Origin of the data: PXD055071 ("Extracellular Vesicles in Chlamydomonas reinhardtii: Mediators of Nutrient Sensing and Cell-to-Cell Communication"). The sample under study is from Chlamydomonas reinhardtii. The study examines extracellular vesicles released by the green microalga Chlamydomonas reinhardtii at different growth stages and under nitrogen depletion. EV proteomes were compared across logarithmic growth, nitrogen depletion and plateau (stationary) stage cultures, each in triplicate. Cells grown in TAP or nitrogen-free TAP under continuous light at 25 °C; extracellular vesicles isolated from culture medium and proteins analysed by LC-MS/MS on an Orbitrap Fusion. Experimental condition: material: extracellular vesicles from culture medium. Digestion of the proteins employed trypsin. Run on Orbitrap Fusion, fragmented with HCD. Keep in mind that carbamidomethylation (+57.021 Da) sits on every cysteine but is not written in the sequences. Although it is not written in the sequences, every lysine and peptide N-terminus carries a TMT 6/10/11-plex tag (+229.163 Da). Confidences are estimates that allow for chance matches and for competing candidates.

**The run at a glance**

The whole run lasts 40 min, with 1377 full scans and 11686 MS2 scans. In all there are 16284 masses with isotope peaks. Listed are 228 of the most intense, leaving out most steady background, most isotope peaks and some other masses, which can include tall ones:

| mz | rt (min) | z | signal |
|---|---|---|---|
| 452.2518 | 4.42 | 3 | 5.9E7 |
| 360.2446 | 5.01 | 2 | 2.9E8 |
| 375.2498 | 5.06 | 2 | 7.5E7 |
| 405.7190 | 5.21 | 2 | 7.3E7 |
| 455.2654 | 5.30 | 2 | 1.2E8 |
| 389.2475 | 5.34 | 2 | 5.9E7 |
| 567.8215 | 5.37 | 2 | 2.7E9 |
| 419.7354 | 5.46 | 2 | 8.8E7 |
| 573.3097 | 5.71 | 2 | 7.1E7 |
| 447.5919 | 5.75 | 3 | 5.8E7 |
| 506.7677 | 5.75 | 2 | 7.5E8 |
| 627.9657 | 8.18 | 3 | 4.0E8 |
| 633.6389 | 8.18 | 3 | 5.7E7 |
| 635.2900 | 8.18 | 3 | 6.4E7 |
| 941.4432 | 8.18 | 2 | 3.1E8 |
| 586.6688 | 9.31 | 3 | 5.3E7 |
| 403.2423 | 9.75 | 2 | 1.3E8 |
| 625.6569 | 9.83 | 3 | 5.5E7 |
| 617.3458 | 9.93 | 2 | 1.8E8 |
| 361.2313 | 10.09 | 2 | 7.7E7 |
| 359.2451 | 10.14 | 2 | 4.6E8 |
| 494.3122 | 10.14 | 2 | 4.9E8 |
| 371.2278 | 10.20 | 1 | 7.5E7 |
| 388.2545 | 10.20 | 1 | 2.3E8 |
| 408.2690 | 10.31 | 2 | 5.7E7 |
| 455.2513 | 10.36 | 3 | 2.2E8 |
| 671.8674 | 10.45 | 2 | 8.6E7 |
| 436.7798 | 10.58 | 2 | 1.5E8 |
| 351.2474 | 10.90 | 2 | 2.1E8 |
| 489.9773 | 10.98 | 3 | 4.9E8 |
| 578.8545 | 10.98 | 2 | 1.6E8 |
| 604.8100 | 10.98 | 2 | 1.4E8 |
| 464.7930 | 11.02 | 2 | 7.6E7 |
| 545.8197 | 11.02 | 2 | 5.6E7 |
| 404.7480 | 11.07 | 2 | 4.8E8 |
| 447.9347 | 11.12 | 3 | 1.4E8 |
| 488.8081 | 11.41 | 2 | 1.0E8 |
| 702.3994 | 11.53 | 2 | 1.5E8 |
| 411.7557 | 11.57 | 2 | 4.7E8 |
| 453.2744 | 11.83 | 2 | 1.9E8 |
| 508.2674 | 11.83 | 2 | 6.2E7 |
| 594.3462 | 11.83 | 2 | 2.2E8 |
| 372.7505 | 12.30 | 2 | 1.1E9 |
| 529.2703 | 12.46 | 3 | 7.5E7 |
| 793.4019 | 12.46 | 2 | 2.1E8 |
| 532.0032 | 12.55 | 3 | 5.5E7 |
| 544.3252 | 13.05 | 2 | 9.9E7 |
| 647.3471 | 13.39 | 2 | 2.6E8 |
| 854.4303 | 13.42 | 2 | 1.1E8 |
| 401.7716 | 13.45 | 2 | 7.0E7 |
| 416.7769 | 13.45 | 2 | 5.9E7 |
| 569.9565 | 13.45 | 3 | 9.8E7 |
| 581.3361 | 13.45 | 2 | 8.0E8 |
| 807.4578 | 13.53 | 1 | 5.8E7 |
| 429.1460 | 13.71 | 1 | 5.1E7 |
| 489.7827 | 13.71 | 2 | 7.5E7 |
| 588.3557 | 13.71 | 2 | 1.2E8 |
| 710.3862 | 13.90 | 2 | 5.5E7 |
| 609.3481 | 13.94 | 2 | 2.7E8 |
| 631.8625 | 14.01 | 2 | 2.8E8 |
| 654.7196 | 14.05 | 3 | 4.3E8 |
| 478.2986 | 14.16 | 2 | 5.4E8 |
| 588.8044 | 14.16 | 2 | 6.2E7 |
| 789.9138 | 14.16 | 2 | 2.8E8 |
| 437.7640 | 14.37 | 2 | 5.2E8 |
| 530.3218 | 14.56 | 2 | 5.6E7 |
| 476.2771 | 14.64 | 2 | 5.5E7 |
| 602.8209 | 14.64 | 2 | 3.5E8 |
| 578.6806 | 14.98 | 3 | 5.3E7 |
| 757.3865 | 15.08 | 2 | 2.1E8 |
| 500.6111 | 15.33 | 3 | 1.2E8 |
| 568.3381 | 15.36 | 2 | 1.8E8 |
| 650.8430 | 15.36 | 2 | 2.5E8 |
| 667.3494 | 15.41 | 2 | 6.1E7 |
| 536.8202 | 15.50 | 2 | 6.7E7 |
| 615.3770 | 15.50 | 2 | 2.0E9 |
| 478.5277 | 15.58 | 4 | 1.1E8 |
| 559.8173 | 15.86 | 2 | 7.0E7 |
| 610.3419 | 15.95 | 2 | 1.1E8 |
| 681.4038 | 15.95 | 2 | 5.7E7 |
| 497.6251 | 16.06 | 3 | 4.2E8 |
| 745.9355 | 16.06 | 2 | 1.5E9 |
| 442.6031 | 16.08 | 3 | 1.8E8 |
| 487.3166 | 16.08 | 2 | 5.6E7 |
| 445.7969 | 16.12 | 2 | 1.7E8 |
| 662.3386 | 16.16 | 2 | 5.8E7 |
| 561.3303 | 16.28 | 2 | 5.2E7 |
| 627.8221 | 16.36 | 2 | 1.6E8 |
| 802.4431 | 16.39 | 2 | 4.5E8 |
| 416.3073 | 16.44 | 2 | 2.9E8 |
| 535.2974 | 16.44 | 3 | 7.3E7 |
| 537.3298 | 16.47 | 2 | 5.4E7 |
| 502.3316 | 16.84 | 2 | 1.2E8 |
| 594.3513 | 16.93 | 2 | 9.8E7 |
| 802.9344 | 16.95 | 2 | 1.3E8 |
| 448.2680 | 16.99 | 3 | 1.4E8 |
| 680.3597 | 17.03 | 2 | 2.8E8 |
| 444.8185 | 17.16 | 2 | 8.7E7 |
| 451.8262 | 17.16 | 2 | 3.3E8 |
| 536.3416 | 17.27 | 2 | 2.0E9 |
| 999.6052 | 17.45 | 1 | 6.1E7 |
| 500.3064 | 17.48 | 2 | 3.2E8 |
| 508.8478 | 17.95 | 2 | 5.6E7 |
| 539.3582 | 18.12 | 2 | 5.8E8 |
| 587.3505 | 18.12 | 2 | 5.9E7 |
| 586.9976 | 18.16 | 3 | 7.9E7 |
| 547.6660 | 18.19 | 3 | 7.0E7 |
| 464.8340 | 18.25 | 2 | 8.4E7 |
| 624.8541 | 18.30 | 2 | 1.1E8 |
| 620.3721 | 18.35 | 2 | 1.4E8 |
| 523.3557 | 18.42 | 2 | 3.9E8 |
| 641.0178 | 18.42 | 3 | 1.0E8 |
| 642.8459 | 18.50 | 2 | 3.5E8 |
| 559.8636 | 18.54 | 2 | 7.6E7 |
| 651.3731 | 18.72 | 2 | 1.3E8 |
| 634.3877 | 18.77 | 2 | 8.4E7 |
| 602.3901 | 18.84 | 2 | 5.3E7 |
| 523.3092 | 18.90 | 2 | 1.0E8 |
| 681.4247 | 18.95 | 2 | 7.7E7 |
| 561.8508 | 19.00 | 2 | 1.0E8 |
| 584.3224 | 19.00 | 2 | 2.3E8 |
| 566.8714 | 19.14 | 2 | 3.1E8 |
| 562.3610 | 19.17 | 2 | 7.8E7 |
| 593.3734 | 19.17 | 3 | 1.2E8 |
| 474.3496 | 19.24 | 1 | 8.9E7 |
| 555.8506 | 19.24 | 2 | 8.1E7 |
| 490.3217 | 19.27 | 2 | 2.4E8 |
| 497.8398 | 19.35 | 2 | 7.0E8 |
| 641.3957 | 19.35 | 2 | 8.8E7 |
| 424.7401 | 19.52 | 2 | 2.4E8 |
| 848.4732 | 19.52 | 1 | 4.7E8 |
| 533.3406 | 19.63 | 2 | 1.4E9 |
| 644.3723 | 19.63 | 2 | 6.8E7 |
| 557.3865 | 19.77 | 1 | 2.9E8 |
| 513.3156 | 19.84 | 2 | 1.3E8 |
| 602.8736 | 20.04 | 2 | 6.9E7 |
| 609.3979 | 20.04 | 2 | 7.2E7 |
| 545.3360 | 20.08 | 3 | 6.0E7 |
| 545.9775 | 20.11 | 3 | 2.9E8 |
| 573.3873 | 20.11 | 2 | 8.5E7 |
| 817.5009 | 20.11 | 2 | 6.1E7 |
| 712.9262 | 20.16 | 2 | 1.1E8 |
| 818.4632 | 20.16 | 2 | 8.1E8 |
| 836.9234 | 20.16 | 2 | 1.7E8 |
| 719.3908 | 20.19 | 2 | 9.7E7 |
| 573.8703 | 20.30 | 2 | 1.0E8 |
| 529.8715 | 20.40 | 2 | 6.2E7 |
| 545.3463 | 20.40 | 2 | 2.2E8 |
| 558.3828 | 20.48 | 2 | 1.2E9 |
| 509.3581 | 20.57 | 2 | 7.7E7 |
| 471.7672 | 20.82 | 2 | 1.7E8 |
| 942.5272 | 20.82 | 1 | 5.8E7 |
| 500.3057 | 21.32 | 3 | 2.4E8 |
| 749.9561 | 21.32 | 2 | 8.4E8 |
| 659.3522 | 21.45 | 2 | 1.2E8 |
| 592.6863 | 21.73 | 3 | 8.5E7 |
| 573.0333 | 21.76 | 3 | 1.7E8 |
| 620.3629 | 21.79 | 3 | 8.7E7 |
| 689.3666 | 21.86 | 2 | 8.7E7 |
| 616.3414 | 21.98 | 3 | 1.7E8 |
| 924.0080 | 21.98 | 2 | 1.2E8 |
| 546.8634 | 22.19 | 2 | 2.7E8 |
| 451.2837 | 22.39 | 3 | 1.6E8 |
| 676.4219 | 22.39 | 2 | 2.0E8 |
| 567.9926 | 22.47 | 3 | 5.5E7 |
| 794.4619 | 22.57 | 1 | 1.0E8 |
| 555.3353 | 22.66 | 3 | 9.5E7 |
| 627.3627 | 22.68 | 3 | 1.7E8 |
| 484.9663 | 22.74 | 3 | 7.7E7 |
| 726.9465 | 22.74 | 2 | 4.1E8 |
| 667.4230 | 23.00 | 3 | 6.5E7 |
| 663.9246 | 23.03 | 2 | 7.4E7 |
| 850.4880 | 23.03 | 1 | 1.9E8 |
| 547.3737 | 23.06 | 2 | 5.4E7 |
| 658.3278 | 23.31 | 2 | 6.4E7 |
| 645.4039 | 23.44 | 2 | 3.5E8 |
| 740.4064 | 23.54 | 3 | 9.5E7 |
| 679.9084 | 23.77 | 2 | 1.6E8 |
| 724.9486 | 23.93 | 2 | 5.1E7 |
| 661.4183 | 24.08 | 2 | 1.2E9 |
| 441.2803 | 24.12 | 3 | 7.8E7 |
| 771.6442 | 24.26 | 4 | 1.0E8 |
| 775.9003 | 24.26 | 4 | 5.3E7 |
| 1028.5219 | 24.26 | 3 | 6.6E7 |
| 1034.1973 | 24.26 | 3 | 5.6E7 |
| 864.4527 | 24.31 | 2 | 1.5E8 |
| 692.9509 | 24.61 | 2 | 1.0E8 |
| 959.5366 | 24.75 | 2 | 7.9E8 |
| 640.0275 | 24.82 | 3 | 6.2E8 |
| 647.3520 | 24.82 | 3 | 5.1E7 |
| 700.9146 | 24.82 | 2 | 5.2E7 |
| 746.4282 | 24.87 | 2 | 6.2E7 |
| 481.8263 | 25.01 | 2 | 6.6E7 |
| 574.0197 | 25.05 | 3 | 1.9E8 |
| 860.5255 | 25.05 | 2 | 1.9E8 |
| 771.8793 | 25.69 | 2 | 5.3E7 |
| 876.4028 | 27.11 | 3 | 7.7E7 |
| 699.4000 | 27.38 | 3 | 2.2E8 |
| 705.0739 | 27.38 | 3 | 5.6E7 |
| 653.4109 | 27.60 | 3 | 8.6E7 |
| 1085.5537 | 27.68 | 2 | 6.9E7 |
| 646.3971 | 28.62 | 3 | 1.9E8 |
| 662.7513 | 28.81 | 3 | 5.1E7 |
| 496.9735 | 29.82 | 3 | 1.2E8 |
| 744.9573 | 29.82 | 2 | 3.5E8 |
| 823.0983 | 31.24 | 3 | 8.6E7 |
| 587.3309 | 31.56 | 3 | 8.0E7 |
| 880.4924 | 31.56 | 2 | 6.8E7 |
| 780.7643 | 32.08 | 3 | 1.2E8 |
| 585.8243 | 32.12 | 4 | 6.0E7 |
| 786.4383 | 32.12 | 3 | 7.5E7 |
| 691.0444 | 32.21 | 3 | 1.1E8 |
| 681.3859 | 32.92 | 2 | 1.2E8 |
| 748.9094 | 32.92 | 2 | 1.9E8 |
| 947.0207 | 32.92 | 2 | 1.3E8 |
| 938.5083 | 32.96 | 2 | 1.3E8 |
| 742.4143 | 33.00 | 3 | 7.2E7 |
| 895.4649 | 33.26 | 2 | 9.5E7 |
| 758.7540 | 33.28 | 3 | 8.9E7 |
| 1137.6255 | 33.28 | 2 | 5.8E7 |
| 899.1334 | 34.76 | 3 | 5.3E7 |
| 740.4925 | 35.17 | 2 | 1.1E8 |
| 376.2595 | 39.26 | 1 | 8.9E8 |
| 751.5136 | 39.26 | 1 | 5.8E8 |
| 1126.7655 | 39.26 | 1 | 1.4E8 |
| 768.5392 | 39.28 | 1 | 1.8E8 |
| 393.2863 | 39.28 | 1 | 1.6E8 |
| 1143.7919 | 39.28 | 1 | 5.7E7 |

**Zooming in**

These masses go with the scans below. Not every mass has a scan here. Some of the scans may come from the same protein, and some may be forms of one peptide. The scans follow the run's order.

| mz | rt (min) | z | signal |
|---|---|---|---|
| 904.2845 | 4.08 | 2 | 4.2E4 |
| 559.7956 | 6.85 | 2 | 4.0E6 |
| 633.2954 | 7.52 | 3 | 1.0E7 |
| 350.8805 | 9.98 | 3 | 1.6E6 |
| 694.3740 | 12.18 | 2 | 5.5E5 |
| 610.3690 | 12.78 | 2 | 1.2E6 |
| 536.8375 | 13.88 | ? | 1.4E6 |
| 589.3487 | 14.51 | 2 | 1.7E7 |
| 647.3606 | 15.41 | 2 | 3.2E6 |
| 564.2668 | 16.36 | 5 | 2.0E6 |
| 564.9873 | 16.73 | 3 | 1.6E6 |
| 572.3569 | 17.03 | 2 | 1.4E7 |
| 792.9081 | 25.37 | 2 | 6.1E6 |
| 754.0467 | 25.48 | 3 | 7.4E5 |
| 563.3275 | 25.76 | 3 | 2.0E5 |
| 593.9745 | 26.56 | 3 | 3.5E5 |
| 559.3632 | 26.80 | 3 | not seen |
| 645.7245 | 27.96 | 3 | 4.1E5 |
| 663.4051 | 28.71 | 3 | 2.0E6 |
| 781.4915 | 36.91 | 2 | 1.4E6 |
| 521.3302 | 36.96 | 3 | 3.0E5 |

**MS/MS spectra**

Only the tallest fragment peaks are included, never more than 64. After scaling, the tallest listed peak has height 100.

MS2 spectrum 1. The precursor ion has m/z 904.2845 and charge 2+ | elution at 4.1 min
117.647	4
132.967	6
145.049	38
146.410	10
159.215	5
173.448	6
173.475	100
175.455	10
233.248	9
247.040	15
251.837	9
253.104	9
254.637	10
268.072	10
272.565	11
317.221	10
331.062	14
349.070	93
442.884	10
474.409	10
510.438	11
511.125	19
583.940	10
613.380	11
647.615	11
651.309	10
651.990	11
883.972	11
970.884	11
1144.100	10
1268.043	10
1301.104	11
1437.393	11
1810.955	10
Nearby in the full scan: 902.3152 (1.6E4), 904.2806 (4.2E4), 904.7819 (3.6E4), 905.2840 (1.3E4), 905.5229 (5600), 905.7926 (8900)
Top hit: unknown

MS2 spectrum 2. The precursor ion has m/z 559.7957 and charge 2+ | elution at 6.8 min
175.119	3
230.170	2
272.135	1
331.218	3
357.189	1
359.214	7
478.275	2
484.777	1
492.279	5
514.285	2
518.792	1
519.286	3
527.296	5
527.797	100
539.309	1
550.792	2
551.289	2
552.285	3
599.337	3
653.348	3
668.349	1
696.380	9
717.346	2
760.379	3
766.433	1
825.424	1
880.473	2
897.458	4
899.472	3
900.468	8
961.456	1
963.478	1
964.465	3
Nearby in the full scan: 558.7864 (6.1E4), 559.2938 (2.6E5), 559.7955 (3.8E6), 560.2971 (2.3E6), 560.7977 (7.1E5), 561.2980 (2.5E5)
Top hit: EPM[Oxidation]NINR
Probability correct: 0.90
Source protein: Flagellar associated protein (CHLRE_02g077750v5, A0A2K3E094)
Ions assigned: 175.119 y1, 760.379 y6, 359.214 b1, 717.346 b4, 272.135 y2-NH3, 696.380 y6-CH4SO, 653.348 b4-CH4SO, 766.433 b5-CH4SO, 880.473 b6-CH4SO, 331.218 a1, 527.797 parent-CH4SO²⁺, 550.792 parent-H2O²⁺, 551.289 parent-NH3²⁺, 230.170 whole tag

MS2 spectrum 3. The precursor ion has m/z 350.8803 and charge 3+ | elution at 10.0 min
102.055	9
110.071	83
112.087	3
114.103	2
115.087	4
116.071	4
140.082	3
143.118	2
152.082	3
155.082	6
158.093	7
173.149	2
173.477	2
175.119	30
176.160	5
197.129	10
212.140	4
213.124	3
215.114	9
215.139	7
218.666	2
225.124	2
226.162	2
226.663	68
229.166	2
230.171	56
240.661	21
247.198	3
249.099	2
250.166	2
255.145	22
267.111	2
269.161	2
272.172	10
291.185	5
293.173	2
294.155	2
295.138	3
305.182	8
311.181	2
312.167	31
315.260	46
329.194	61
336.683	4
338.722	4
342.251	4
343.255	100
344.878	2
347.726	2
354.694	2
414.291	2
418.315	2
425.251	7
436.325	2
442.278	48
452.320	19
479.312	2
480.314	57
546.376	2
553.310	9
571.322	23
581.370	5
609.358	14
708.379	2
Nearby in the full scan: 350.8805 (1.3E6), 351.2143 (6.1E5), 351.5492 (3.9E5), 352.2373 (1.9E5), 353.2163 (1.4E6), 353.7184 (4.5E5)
Top hit: LHEIGPR
Probability correct: 0.99
Source protein: Brix domain-containing protein (CHLRE_10g450879v5, A0A2K3DB62)
Ions assigned: 175.119 y1, 272.172 y2, 329.194 y3, 442.278 y4, 571.322 y5, 708.379 y6, 354.694 y6²⁺, 343.255 b1, 480.314 b2, 240.661 b2²⁺, 609.358 b3, 305.182 b3²⁺, 158.093 y1-NH3, 255.145 y2-NH3, 311.181 y3-H2O, 312.167 y3-NH3, 425.251 y4-NH3, 553.310 y5-H2O, 315.260 a1, 452.320 a2, 344.878 parent-H2O³⁺, 155.082 int(GP), 249.099 int(HE-H2O), 267.111 int(HE), 102.055 imm E, 110.071 imm H, 112.087 imm R-NH3, 230.171 whole tag

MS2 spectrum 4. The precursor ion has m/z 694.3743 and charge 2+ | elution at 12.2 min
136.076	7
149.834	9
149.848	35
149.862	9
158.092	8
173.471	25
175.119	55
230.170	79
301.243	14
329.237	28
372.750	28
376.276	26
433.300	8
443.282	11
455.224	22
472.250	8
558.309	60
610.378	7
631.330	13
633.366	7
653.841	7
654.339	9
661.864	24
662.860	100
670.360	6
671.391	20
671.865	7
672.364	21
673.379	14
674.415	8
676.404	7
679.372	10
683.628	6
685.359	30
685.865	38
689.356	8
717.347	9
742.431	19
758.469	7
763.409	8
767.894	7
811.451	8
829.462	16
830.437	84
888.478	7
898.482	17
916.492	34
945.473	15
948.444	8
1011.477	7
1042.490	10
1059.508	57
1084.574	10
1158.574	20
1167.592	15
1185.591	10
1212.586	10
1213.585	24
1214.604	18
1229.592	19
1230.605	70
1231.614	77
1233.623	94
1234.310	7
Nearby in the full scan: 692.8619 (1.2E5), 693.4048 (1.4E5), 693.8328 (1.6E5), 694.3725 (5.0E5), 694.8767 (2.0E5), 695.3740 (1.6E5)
Top hit: VNDLASSPAER
Probability correct: 0.99
Source protein: non-specific serine/threonine protein kinase (CHLRE_01g040200v5, A0A2K3E7B5)
Ions assigned: 175.119 y1, 472.250 y4, 717.347 y7, 830.437 y8, 945.473 y9, 1059.508 y10, 329.237 b1, 443.282 b2, 558.309 b3, 671.391 b4, 742.431 b5, 829.462 b6, 916.492 b7, 1084.574 b9, 158.092 y1-NH3, 455.224 y4-NH3, 1042.490 y10-NH3, 811.451 b6-H2O, 898.482 b7-H2O, 301.243 a1, 685.865 parent-NH3²⁺, 230.170 whole tag

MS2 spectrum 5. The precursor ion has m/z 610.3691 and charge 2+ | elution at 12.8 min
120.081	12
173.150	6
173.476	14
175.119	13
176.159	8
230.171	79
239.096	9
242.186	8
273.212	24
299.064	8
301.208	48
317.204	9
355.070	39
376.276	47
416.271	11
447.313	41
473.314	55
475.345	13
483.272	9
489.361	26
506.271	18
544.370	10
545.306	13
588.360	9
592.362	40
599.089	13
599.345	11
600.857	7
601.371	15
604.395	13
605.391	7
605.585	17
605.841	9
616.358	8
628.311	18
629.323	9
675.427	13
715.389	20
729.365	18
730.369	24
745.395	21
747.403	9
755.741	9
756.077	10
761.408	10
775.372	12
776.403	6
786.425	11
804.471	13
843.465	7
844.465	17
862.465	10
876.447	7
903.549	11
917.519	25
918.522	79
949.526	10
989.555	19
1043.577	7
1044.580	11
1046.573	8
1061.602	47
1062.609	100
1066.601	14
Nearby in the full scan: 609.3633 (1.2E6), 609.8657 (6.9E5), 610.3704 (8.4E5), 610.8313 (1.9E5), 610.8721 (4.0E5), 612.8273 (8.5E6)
Top hit: SVEAEVK
Probability correct: 0.99
Source protein: SF-assemblin (Q39618)
Ions assigned: 376.276 y1, 475.345 y2, 604.395 y3, 675.427 y4, 804.471 y5, 903.549 y6, 317.204 b1, 416.271 b2, 545.306 b3, 616.358 b4, 745.395 b5, 844.465 b6, 588.360 a4, 601.371 parent-H2O²⁺, 230.171 whole tag

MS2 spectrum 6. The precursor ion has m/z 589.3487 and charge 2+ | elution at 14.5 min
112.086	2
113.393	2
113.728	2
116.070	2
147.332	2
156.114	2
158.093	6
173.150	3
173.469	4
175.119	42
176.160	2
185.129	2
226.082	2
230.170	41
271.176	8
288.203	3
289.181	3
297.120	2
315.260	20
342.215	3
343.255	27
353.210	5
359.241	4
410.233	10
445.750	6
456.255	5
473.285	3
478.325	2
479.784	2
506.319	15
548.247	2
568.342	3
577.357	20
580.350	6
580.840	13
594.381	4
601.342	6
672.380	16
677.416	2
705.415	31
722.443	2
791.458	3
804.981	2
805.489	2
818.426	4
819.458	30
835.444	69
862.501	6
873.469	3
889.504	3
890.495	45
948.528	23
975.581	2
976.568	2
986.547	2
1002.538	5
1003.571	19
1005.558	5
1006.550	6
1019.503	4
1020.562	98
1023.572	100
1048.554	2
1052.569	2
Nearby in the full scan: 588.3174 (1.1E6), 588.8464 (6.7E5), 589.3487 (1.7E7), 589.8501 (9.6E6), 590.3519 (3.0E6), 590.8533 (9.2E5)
Top hit: IYAQNAIR
Probability correct: 0.99
Source protein: Uncharacterized protein (CHLRE_03g188500v5, A8IRR6)
Ions assigned: 175.119 y1, 288.203 y2, 359.241 y3, 473.285 y4, 601.342 y5, 672.380 y6, 835.444 y7, 343.255 b1, 506.319 b2, 577.357 b3, 705.415 b4, 819.458 b5, 890.495 b6, 1003.571 b7, 158.093 y1-NH3, 271.176 y2-NH3, 342.215 y3-NH3, 456.255 y4-NH3, 873.469 b6-NH3, 986.547 b7-NH3, 315.260 a1, 478.325 a2, 677.416 a4, 791.458 a5, 862.501 a6, 975.581 a7, 580.350 parent-H2O²⁺, 580.840 parent-NH3²⁺, 185.129 int(AI), 112.086 imm R-NH3, 230.170 whole tag

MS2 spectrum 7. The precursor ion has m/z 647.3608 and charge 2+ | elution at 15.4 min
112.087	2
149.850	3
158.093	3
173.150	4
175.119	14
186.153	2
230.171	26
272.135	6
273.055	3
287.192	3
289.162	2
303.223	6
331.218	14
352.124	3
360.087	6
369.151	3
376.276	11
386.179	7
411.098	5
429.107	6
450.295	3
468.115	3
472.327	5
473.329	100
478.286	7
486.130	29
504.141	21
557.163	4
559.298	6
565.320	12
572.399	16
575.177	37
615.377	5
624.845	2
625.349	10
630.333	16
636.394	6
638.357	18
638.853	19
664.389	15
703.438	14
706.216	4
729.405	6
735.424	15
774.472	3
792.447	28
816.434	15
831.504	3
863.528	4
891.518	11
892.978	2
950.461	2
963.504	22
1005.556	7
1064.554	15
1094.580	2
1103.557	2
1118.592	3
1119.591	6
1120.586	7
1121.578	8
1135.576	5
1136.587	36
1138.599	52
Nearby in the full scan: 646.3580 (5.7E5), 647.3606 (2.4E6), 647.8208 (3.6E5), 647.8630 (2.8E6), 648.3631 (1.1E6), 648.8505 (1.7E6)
Top hit: TFSVAGVNNR
Probability correct: 0.99
Source protein: Peptidase M43 pregnancy-associated plasma-A domain-containing protein (CHLRE_14g631350v5, A0A2K3CYS6)
Ions assigned: 175.119 y1, 289.162 y2, 559.298 y5, 630.333 y6, 729.405 y7, 816.434 y8, 963.504 y9, 331.218 b1, 478.286 b2, 565.320 b3, 664.389 b4, 735.424 b5, 792.447 b6, 891.518 b7, 1005.556 b8, 1119.591 b9, 158.093 y1-NH3, 272.135 y2-NH3, 386.179 y3-NH3, 303.223 a1, 450.295 a2, 636.394 a4, 638.357 parent-H2O²⁺, 638.853 parent-NH3²⁺, 112.087 imm R-NH3, 230.171 whole tag, 1120.586 b9 iso1

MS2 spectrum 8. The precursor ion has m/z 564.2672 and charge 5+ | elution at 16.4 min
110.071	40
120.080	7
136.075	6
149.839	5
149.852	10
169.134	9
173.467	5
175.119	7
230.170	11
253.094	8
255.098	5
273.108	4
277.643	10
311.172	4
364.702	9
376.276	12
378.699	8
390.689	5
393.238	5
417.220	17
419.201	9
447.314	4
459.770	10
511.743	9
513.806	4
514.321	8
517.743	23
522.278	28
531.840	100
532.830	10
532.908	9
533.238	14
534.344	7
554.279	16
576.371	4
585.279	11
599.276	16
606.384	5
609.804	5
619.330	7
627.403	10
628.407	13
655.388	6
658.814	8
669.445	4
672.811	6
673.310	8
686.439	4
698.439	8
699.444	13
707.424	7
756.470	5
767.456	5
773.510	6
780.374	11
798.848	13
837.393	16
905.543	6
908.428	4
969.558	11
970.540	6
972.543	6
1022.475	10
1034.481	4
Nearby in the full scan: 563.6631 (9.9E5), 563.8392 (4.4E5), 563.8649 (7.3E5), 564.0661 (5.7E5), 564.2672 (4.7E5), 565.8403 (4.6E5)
Top hit: YEPHYDYFHDPVNAGPEHGGQR with an M+3 precursor
Probability correct: 0.99
Source protein: procollagen-proline 4-dioxygenase (CHLRE_03g160200v5, A8J7D3)
Ions assigned: 175.119 y1, 417.220 y4, 554.279 y5, 277.643 y5²⁺, 780.374 y7, 390.689 y7²⁺, 837.393 y8, 419.201 y8²⁺, 908.428 y9, 1022.475 y10, 511.743 y10²⁺, 609.804 y12²⁺, 393.238 b1, 522.278 b2, 619.330 b3, 378.699 b4²⁺, 1034.481 b6, 517.743 b6²⁺, 599.276 b7²⁺, 672.811 b8²⁺, 798.848 b10²⁺, 532.908 b10³⁺, 658.814 y13-NH3²⁺, 253.094 int(HD), 311.172 int(PVN), 110.071 imm H, 120.080 imm F, 136.075 imm Y, 230.170 whole tag, 533.238 b10³⁺ iso1, 673.310 b8²⁺ iso1

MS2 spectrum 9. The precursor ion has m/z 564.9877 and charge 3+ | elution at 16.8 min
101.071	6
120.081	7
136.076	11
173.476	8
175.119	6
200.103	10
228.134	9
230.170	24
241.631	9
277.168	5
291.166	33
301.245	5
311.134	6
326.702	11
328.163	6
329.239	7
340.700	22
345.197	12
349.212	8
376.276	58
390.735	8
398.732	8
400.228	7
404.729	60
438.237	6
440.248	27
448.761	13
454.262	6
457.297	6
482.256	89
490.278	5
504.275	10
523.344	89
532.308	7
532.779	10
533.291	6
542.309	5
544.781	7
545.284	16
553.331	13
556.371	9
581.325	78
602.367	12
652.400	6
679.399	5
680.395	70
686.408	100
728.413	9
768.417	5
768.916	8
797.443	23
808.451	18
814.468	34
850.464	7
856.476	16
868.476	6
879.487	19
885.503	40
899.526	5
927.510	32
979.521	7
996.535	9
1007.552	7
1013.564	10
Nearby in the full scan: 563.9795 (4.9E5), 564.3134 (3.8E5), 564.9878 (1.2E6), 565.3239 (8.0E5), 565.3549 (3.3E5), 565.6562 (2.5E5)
Top hit: DHVVQAQYFK
Probability correct: 0.99
Source protein: Palmitoyl-protein thioesterase 1 (CHLRE_16g678213v5, A0A2K3CVV7)
Ions assigned: 376.276 y1, 523.344 y2, 686.408 y3, 814.468 y4, 885.503 y5, 1013.564 y6, 345.197 b1, 482.256 b2, 241.631 b2²⁺, 581.325 b3, 291.166 b3²⁺, 680.395 b4, 340.700 b4²⁺, 808.451 b5, 404.729 b5²⁺, 879.487 b6, 440.248 b6²⁺, 1007.552 b7, 504.275 b7²⁺, 797.443 y4-NH3, 868.476 y5-NH3, 996.535 y6-NH3, 454.262 a2, 553.331 a3, 652.400 a4, 200.103 int(QA), 228.134 int(VQ), 328.163 int(QAQ), 101.071 imm Q, 120.081 imm F, 136.076 imm Y, 230.170 whole tag

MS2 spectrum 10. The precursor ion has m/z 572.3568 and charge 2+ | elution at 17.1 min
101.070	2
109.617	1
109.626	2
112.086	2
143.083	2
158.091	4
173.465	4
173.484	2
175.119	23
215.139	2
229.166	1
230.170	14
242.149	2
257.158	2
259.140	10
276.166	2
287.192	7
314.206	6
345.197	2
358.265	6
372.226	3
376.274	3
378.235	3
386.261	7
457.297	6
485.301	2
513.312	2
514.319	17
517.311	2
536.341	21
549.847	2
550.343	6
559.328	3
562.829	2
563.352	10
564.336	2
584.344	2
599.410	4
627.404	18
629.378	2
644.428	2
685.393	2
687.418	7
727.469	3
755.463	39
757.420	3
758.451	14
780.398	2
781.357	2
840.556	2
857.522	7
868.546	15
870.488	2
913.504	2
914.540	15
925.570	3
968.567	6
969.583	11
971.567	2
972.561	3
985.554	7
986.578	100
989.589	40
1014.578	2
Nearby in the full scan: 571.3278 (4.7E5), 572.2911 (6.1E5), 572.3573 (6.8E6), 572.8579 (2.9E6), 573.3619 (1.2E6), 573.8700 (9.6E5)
Top hit: GVAGIQITR
Probability correct: 0.60
Other possibilities: GVAGIQTIR 0.15
Ions assigned, taking the likeliest candidate: 175.119 y1, 276.166 y2, 517.311 y4, 687.418 y6, 758.451 y7, 857.522 y8, 287.192 b1, 386.261 b2, 457.297 b3, 514.319 b4, 627.404 b5, 755.463 b6, 868.546 b7, 158.091 y1-NH3, 259.140 y2-NH3, 372.226 y3-NH3, 358.265 a2, 599.410 a5, 727.469 a6, 840.556 a7, 563.352 parent-H2O²⁺, 215.139 int(IT), 242.149 int(IQ), 101.070 imm Q, 112.086 imm R-NH3, 230.170 whole tag

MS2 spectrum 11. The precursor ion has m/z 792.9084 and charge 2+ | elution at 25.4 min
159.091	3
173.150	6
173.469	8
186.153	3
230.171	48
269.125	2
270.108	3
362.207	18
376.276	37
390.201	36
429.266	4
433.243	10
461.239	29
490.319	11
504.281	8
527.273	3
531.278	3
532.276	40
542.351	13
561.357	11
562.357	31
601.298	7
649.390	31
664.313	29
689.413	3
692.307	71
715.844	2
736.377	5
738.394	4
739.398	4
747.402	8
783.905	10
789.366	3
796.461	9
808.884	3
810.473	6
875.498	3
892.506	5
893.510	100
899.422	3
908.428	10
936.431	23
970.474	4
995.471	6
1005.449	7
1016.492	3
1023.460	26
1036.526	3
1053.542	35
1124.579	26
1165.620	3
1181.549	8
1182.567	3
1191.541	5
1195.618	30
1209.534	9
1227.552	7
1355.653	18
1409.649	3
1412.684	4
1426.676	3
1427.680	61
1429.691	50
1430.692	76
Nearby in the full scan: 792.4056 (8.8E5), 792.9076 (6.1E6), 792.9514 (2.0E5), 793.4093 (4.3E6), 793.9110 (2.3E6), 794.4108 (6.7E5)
Top hit: CAACPFSWK
Probability correct: 0.99
Source protein: Flagellar associated protein (CHLRE_02g077750v5, A0A2K3E094)
Ions assigned: 376.276 y1, 562.357 y2, 649.390 y3, 796.461 y4, 893.510 y5, 1053.542 y6, 527.273 y6²⁺, 1124.579 y7, 1195.618 y8, 390.201 b1, 461.239 b2, 532.276 b3, 692.307 b4, 789.366 b5, 936.431 b6, 1023.460 b7, 1209.534 b8, 875.498 y5-H2O, 1036.526 y6-NH3, 1005.449 b7-H2O, 1191.541 b8-H2O, 362.207 a1, 433.243 a2, 504.281 a3, 664.313 a4, 908.428 a6, 995.471 a7, 1181.549 a8, 783.905 parent-H2O²⁺, 159.091 imm W, 230.171 whole tag

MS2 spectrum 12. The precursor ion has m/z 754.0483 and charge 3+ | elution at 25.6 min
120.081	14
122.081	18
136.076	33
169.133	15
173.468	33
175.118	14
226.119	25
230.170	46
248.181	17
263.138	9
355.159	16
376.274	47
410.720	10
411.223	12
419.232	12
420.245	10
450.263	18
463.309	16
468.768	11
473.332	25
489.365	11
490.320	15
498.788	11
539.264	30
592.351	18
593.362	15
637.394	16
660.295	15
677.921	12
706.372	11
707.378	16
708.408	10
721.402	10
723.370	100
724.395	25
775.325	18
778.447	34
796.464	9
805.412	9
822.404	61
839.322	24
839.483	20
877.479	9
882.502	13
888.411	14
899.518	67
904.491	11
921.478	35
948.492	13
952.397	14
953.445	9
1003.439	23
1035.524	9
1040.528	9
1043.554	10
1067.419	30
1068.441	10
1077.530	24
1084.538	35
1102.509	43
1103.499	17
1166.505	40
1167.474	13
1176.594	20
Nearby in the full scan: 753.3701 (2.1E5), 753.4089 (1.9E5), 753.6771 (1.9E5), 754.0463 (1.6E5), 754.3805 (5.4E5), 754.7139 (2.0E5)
Top hit: FMTNPQEVYVDDESK
Probability correct: 0.99
Source protein: RNA helicase (CHLRE_17g719000v5, A8JIJ1)
Ions assigned: 376.274 y1, 463.309 y2, 592.351 y3, 707.378 y4, 822.404 y5, 921.478 y6, 1084.538 y7, 723.370 b4, 1077.530 b7, 1176.594 b8, 355.159 int(PQE), 120.081 imm F, 136.076 imm Y, 230.170 whole tag

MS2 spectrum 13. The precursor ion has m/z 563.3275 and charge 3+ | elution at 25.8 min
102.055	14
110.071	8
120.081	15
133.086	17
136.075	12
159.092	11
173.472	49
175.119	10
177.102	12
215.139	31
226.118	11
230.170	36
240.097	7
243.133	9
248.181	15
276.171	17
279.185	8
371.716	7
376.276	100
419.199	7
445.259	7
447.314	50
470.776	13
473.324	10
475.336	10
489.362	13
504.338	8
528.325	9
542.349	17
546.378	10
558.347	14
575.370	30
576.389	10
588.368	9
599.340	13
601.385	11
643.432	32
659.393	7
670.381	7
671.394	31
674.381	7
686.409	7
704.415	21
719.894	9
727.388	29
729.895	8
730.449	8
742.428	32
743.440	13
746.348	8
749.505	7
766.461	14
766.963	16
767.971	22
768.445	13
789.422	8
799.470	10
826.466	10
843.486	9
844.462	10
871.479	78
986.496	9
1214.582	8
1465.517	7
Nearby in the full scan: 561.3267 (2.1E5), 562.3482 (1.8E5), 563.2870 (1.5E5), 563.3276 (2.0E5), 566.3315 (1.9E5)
Top hit: AAGLEAELEQAK
Probability correct: 0.99
Source protein: Uncharacterized protein (CHLRE_06g278255v5, A0A2K3DPC8)
Ions assigned: 376.276 y1, 447.314 y2, 575.370 y3, 704.415 y4, 542.349 b4, 671.394 b5, 742.428 b6, 871.479 b7, 558.347 y3-NH3, 686.409 y4-H2O, 102.055 imm E, 230.170 whole tag

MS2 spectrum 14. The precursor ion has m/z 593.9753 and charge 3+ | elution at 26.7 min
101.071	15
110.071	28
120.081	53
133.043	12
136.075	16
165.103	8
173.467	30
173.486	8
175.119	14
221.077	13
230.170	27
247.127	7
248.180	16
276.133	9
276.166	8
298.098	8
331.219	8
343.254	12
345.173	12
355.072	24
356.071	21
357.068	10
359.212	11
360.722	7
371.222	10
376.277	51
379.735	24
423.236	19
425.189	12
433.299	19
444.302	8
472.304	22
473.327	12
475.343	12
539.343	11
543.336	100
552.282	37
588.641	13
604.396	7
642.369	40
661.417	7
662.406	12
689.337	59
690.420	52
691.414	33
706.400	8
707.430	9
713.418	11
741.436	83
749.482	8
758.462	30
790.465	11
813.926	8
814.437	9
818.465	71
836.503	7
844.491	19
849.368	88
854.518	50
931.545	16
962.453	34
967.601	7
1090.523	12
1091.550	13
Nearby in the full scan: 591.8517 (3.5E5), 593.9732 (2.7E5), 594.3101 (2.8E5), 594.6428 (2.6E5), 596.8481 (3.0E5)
Top hit: ELAFQICHEFTR
Probability correct: 0.99
Source protein: RNA helicase (CHLRE_17g719000v5, A8JIJ1)
Ions assigned: 175.119 y1, 276.166 y2, 423.236 y3, 552.282 y4, 689.337 y5, 345.173 y5²⁺, 849.368 y6, 425.189 y6²⁺, 962.453 y7, 1090.523 y8, 359.212 b1, 472.304 b2, 543.336 b3, 818.465 b5, 931.545 b6, 331.219 a1, 444.302 a2, 790.465 a5, 276.133 int(FQ), 298.098 int(CH), 101.071 imm Q, 110.071 imm H, 120.081 imm F, 133.043 imm C(cam), 230.170 whole tag

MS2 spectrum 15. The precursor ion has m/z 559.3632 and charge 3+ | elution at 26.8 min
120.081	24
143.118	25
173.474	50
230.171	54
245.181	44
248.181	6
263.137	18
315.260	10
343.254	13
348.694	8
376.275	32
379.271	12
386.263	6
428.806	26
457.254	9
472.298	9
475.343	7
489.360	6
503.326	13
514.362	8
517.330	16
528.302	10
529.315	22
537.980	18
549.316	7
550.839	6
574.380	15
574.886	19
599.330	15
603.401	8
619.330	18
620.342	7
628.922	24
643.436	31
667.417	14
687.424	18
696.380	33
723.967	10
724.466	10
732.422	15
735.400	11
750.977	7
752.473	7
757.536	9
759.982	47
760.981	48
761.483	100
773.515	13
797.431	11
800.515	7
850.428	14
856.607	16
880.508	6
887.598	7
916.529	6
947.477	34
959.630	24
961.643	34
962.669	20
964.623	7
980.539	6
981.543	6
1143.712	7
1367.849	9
Top hit: LADKFPGLK
Probability correct: 0.95
Source protein: uracil phosphoribosyltransferase (CHLRE_11g467778v5, A0A2K3D7Z5)
Ions assigned: 376.275 y1, 489.360 y2, 245.181 y2²⁺, 643.436 y4, 574.380 y6²⁺, 667.417 y8²⁺, 343.254 b1, 529.315 b3, 517.330 b5²⁺, 315.260 a1, 120.081 imm F, 230.171 whole tag, 574.886 y6²⁺ iso1

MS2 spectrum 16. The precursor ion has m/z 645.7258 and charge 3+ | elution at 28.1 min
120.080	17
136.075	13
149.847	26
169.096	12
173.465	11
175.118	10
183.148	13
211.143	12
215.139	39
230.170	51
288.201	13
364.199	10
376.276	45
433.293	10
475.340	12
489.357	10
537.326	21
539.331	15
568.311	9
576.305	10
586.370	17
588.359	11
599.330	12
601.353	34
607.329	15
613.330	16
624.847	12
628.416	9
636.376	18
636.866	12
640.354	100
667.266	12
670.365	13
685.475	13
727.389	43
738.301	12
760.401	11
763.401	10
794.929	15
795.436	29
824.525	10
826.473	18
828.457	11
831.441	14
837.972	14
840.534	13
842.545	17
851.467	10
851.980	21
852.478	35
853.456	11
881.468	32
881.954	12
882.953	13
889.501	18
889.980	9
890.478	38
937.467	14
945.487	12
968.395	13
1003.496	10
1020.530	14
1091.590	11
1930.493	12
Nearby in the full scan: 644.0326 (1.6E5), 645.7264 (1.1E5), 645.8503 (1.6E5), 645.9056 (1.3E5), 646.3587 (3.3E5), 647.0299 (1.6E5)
Top hit: no confident match

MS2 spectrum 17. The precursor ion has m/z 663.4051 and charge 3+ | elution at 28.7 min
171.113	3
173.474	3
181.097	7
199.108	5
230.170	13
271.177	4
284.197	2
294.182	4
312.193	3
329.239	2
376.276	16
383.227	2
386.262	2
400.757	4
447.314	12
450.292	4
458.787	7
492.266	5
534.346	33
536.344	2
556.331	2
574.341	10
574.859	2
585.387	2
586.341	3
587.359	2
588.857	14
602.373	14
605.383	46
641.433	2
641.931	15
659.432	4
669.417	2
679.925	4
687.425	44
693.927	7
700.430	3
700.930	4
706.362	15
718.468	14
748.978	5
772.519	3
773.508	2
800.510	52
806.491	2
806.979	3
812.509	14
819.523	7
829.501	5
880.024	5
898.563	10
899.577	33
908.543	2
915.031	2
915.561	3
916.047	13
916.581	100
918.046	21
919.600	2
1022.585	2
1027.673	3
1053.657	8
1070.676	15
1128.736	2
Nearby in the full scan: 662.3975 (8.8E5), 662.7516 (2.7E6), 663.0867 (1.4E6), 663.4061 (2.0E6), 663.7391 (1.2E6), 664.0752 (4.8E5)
Top hit: FDVDIKPLPEK
Probability correct: 0.99
Source protein: RNA helicase (CHLRE_17g719000v5, A8JIJ1)
Ions assigned: 376.276 y1, 602.373 y3, 812.509 y5, 585.387 y6²⁺, 641.931 y7²⁺, 748.978 y9²⁺, 806.491 y10²⁺, 492.266 b2, 706.362 b4, 588.857 b6²⁺, 693.927 b8²⁺, 806.979 b10²⁺, 230.170 whole tag

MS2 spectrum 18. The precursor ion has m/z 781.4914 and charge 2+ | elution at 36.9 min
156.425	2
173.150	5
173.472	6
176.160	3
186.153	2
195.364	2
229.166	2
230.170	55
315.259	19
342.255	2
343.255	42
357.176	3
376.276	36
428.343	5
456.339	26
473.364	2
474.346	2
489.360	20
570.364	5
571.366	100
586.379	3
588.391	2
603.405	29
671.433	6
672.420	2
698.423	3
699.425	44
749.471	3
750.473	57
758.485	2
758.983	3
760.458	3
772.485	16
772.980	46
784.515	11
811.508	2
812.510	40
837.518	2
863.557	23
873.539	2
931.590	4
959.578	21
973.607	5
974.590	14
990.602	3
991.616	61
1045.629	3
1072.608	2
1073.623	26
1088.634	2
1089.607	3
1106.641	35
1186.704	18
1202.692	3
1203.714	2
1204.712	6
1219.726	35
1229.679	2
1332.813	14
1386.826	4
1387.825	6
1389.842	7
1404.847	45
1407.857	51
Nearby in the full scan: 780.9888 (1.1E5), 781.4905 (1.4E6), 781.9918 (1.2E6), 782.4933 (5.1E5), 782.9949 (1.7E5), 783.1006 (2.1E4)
Top hit: LLDQIFNLK
Probability correct: 0.99
Source protein: Uncharacterized protein (CHLRE_03g188500v5, A8IRR6)
Ions assigned: 376.276 y1, 489.360 y2, 603.405 y3, 750.473 y4, 863.557 y5, 991.616 y6, 1106.641 y7, 1219.726 y8, 343.255 b1, 456.339 b2, 571.366 b3, 699.425 b4, 812.510 b5, 959.578 b6, 1073.623 b7, 1186.704 b8, 586.379 y3-NH3, 974.590 y6-NH3, 1088.634 y7-H2O, 1089.607 y7-NH3, 1202.692 y8-NH3, 315.259 a1, 428.343 a2, 671.433 a4, 784.515 a5, 1045.629 a7, 772.485 parent-H2O²⁺, 772.980 parent-NH3²⁺, 357.176 int(LDQ), 230.170 whole tag

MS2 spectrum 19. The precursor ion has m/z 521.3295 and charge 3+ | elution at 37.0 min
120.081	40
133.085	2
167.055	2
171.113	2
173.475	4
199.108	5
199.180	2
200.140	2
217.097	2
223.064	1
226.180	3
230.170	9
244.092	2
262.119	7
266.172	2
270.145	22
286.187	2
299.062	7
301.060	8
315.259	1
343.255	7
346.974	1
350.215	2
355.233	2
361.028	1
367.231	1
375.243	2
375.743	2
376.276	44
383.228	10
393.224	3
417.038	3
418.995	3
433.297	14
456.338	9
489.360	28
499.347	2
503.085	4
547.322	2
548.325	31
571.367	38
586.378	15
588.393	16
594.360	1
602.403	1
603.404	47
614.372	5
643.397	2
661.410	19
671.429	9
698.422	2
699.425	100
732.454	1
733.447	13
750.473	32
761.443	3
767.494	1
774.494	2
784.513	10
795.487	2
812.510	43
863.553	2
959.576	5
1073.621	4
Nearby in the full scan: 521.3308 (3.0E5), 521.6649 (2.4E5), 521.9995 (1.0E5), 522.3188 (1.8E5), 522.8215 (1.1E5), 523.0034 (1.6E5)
The same neutral mass as scan 18, at another charge and at about the same time. Recurring here: scan 18's b5, b6, b7, y1, y2, y3, y4 and y5.
Top hit: LLDQIFNLK
Probability correct: 0.99
Source protein: Uncharacterized protein (CHLRE_03g188500v5, A8IRR6)
Ions assigned: 376.276 y1, 489.360 y2, 603.404 y3, 750.473 y4, 375.743 y4²⁺, 863.553 y5, 343.255 b1, 456.338 b2, 571.367 b3, 699.425 b4, 812.510 b5, 959.576 b6, 1073.621 b7, 586.378 y3-NH3, 733.447 y4-NH3, 367.231 y4-NH3²⁺, 795.487 b5-NH3, 315.259 a1, 671.429 a4, 784.513 a5, 244.092 int(DQ), 262.119 int(FN), 120.081 imm F, 230.170 whole tag

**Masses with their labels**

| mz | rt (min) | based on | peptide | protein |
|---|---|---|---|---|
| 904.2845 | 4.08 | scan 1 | unknown | - |
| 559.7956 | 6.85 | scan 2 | EPM[Oxidation]NINR | Flagellar associated protein (A0A2K3E094) |
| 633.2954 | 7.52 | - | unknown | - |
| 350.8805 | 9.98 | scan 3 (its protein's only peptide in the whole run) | LHEIGPR | Brix domain-containing protein (A0A2K3DB62) (rests on one peptide) |
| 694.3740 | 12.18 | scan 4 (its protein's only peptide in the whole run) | VNDLASSPAER | non-specific serine/threonine protein kinase (A0A2K3E7B5) (rests on one peptide) |
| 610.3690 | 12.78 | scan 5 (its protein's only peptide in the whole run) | SVEAEVK | SF-assemblin (Q39618) (rests on one peptide) |
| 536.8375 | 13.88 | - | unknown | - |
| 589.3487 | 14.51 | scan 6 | IYAQNAIR | Uncharacterized protein (A8IRR6) |
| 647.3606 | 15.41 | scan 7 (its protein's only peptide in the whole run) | TFSVAGVNNR | Peptidase M43 pregnancy-associated plasma-A domain-containing protein (A0A2K3CYS6) (rests on one peptide) |
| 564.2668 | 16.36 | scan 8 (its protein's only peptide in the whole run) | YEPHYDYFHDPVNAGPEHGGQR with an M+3 precursor | procollagen-proline 4-dioxygenase (A8J7D3) (rests on one peptide) |
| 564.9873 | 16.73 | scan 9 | DHVVQAQYFK | Palmitoyl-protein thioesterase 1 (A0A2K3CVV7) |
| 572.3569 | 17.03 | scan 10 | GVAGIQITR (uncertain) | - |
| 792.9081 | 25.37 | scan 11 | CAACPFSWK | Flagellar associated protein (A0A2K3E094) |
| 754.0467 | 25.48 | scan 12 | FMTNPQEVYVDDESK | RNA helicase (A8JIJ1) |
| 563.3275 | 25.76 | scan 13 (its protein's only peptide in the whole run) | AAGLEAELEQAK | Uncharacterized protein (A0A2K3DPC8) (rests on one peptide) |
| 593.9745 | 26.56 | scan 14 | ELAFQICHEFTR | RNA helicase (A8JIJ1) |
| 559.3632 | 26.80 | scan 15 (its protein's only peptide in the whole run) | LADKFPGLK | uracil phosphoribosyltransferase (A0A2K3D7Z5) (rests on one peptide) |
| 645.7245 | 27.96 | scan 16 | unknown | - |
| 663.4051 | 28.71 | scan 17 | FDVDIKPLPEK | RNA helicase (A8JIJ1) |
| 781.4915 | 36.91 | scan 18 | LLDQIFNLK | Uncharacterized protein (A8IRR6) |
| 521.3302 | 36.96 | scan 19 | LLDQIFNLK | Uncharacterized protein (A8IRR6) |

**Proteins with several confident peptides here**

- Scans 2 and 11: 2 peptides of Flagellar associated protein (CHLRE_02g077750v5, A0A2K3E094). These scans cover residues 614-622 and 636-642 of its 773 residues.
- Scans 6, 18 and 19: 2 peptides of Uncharacterized protein (CHLRE_03g188500v5, A8IRR6). These scans cover residues 6-14 and 52-59 of its 199 residues.
- Scans 12, 14 and 17: 3 peptides of RNA helicase (CHLRE_17g719000v5, A8JIJ1). These scans cover residues 119-130, 237-251 and 415-425 of its 435 residues.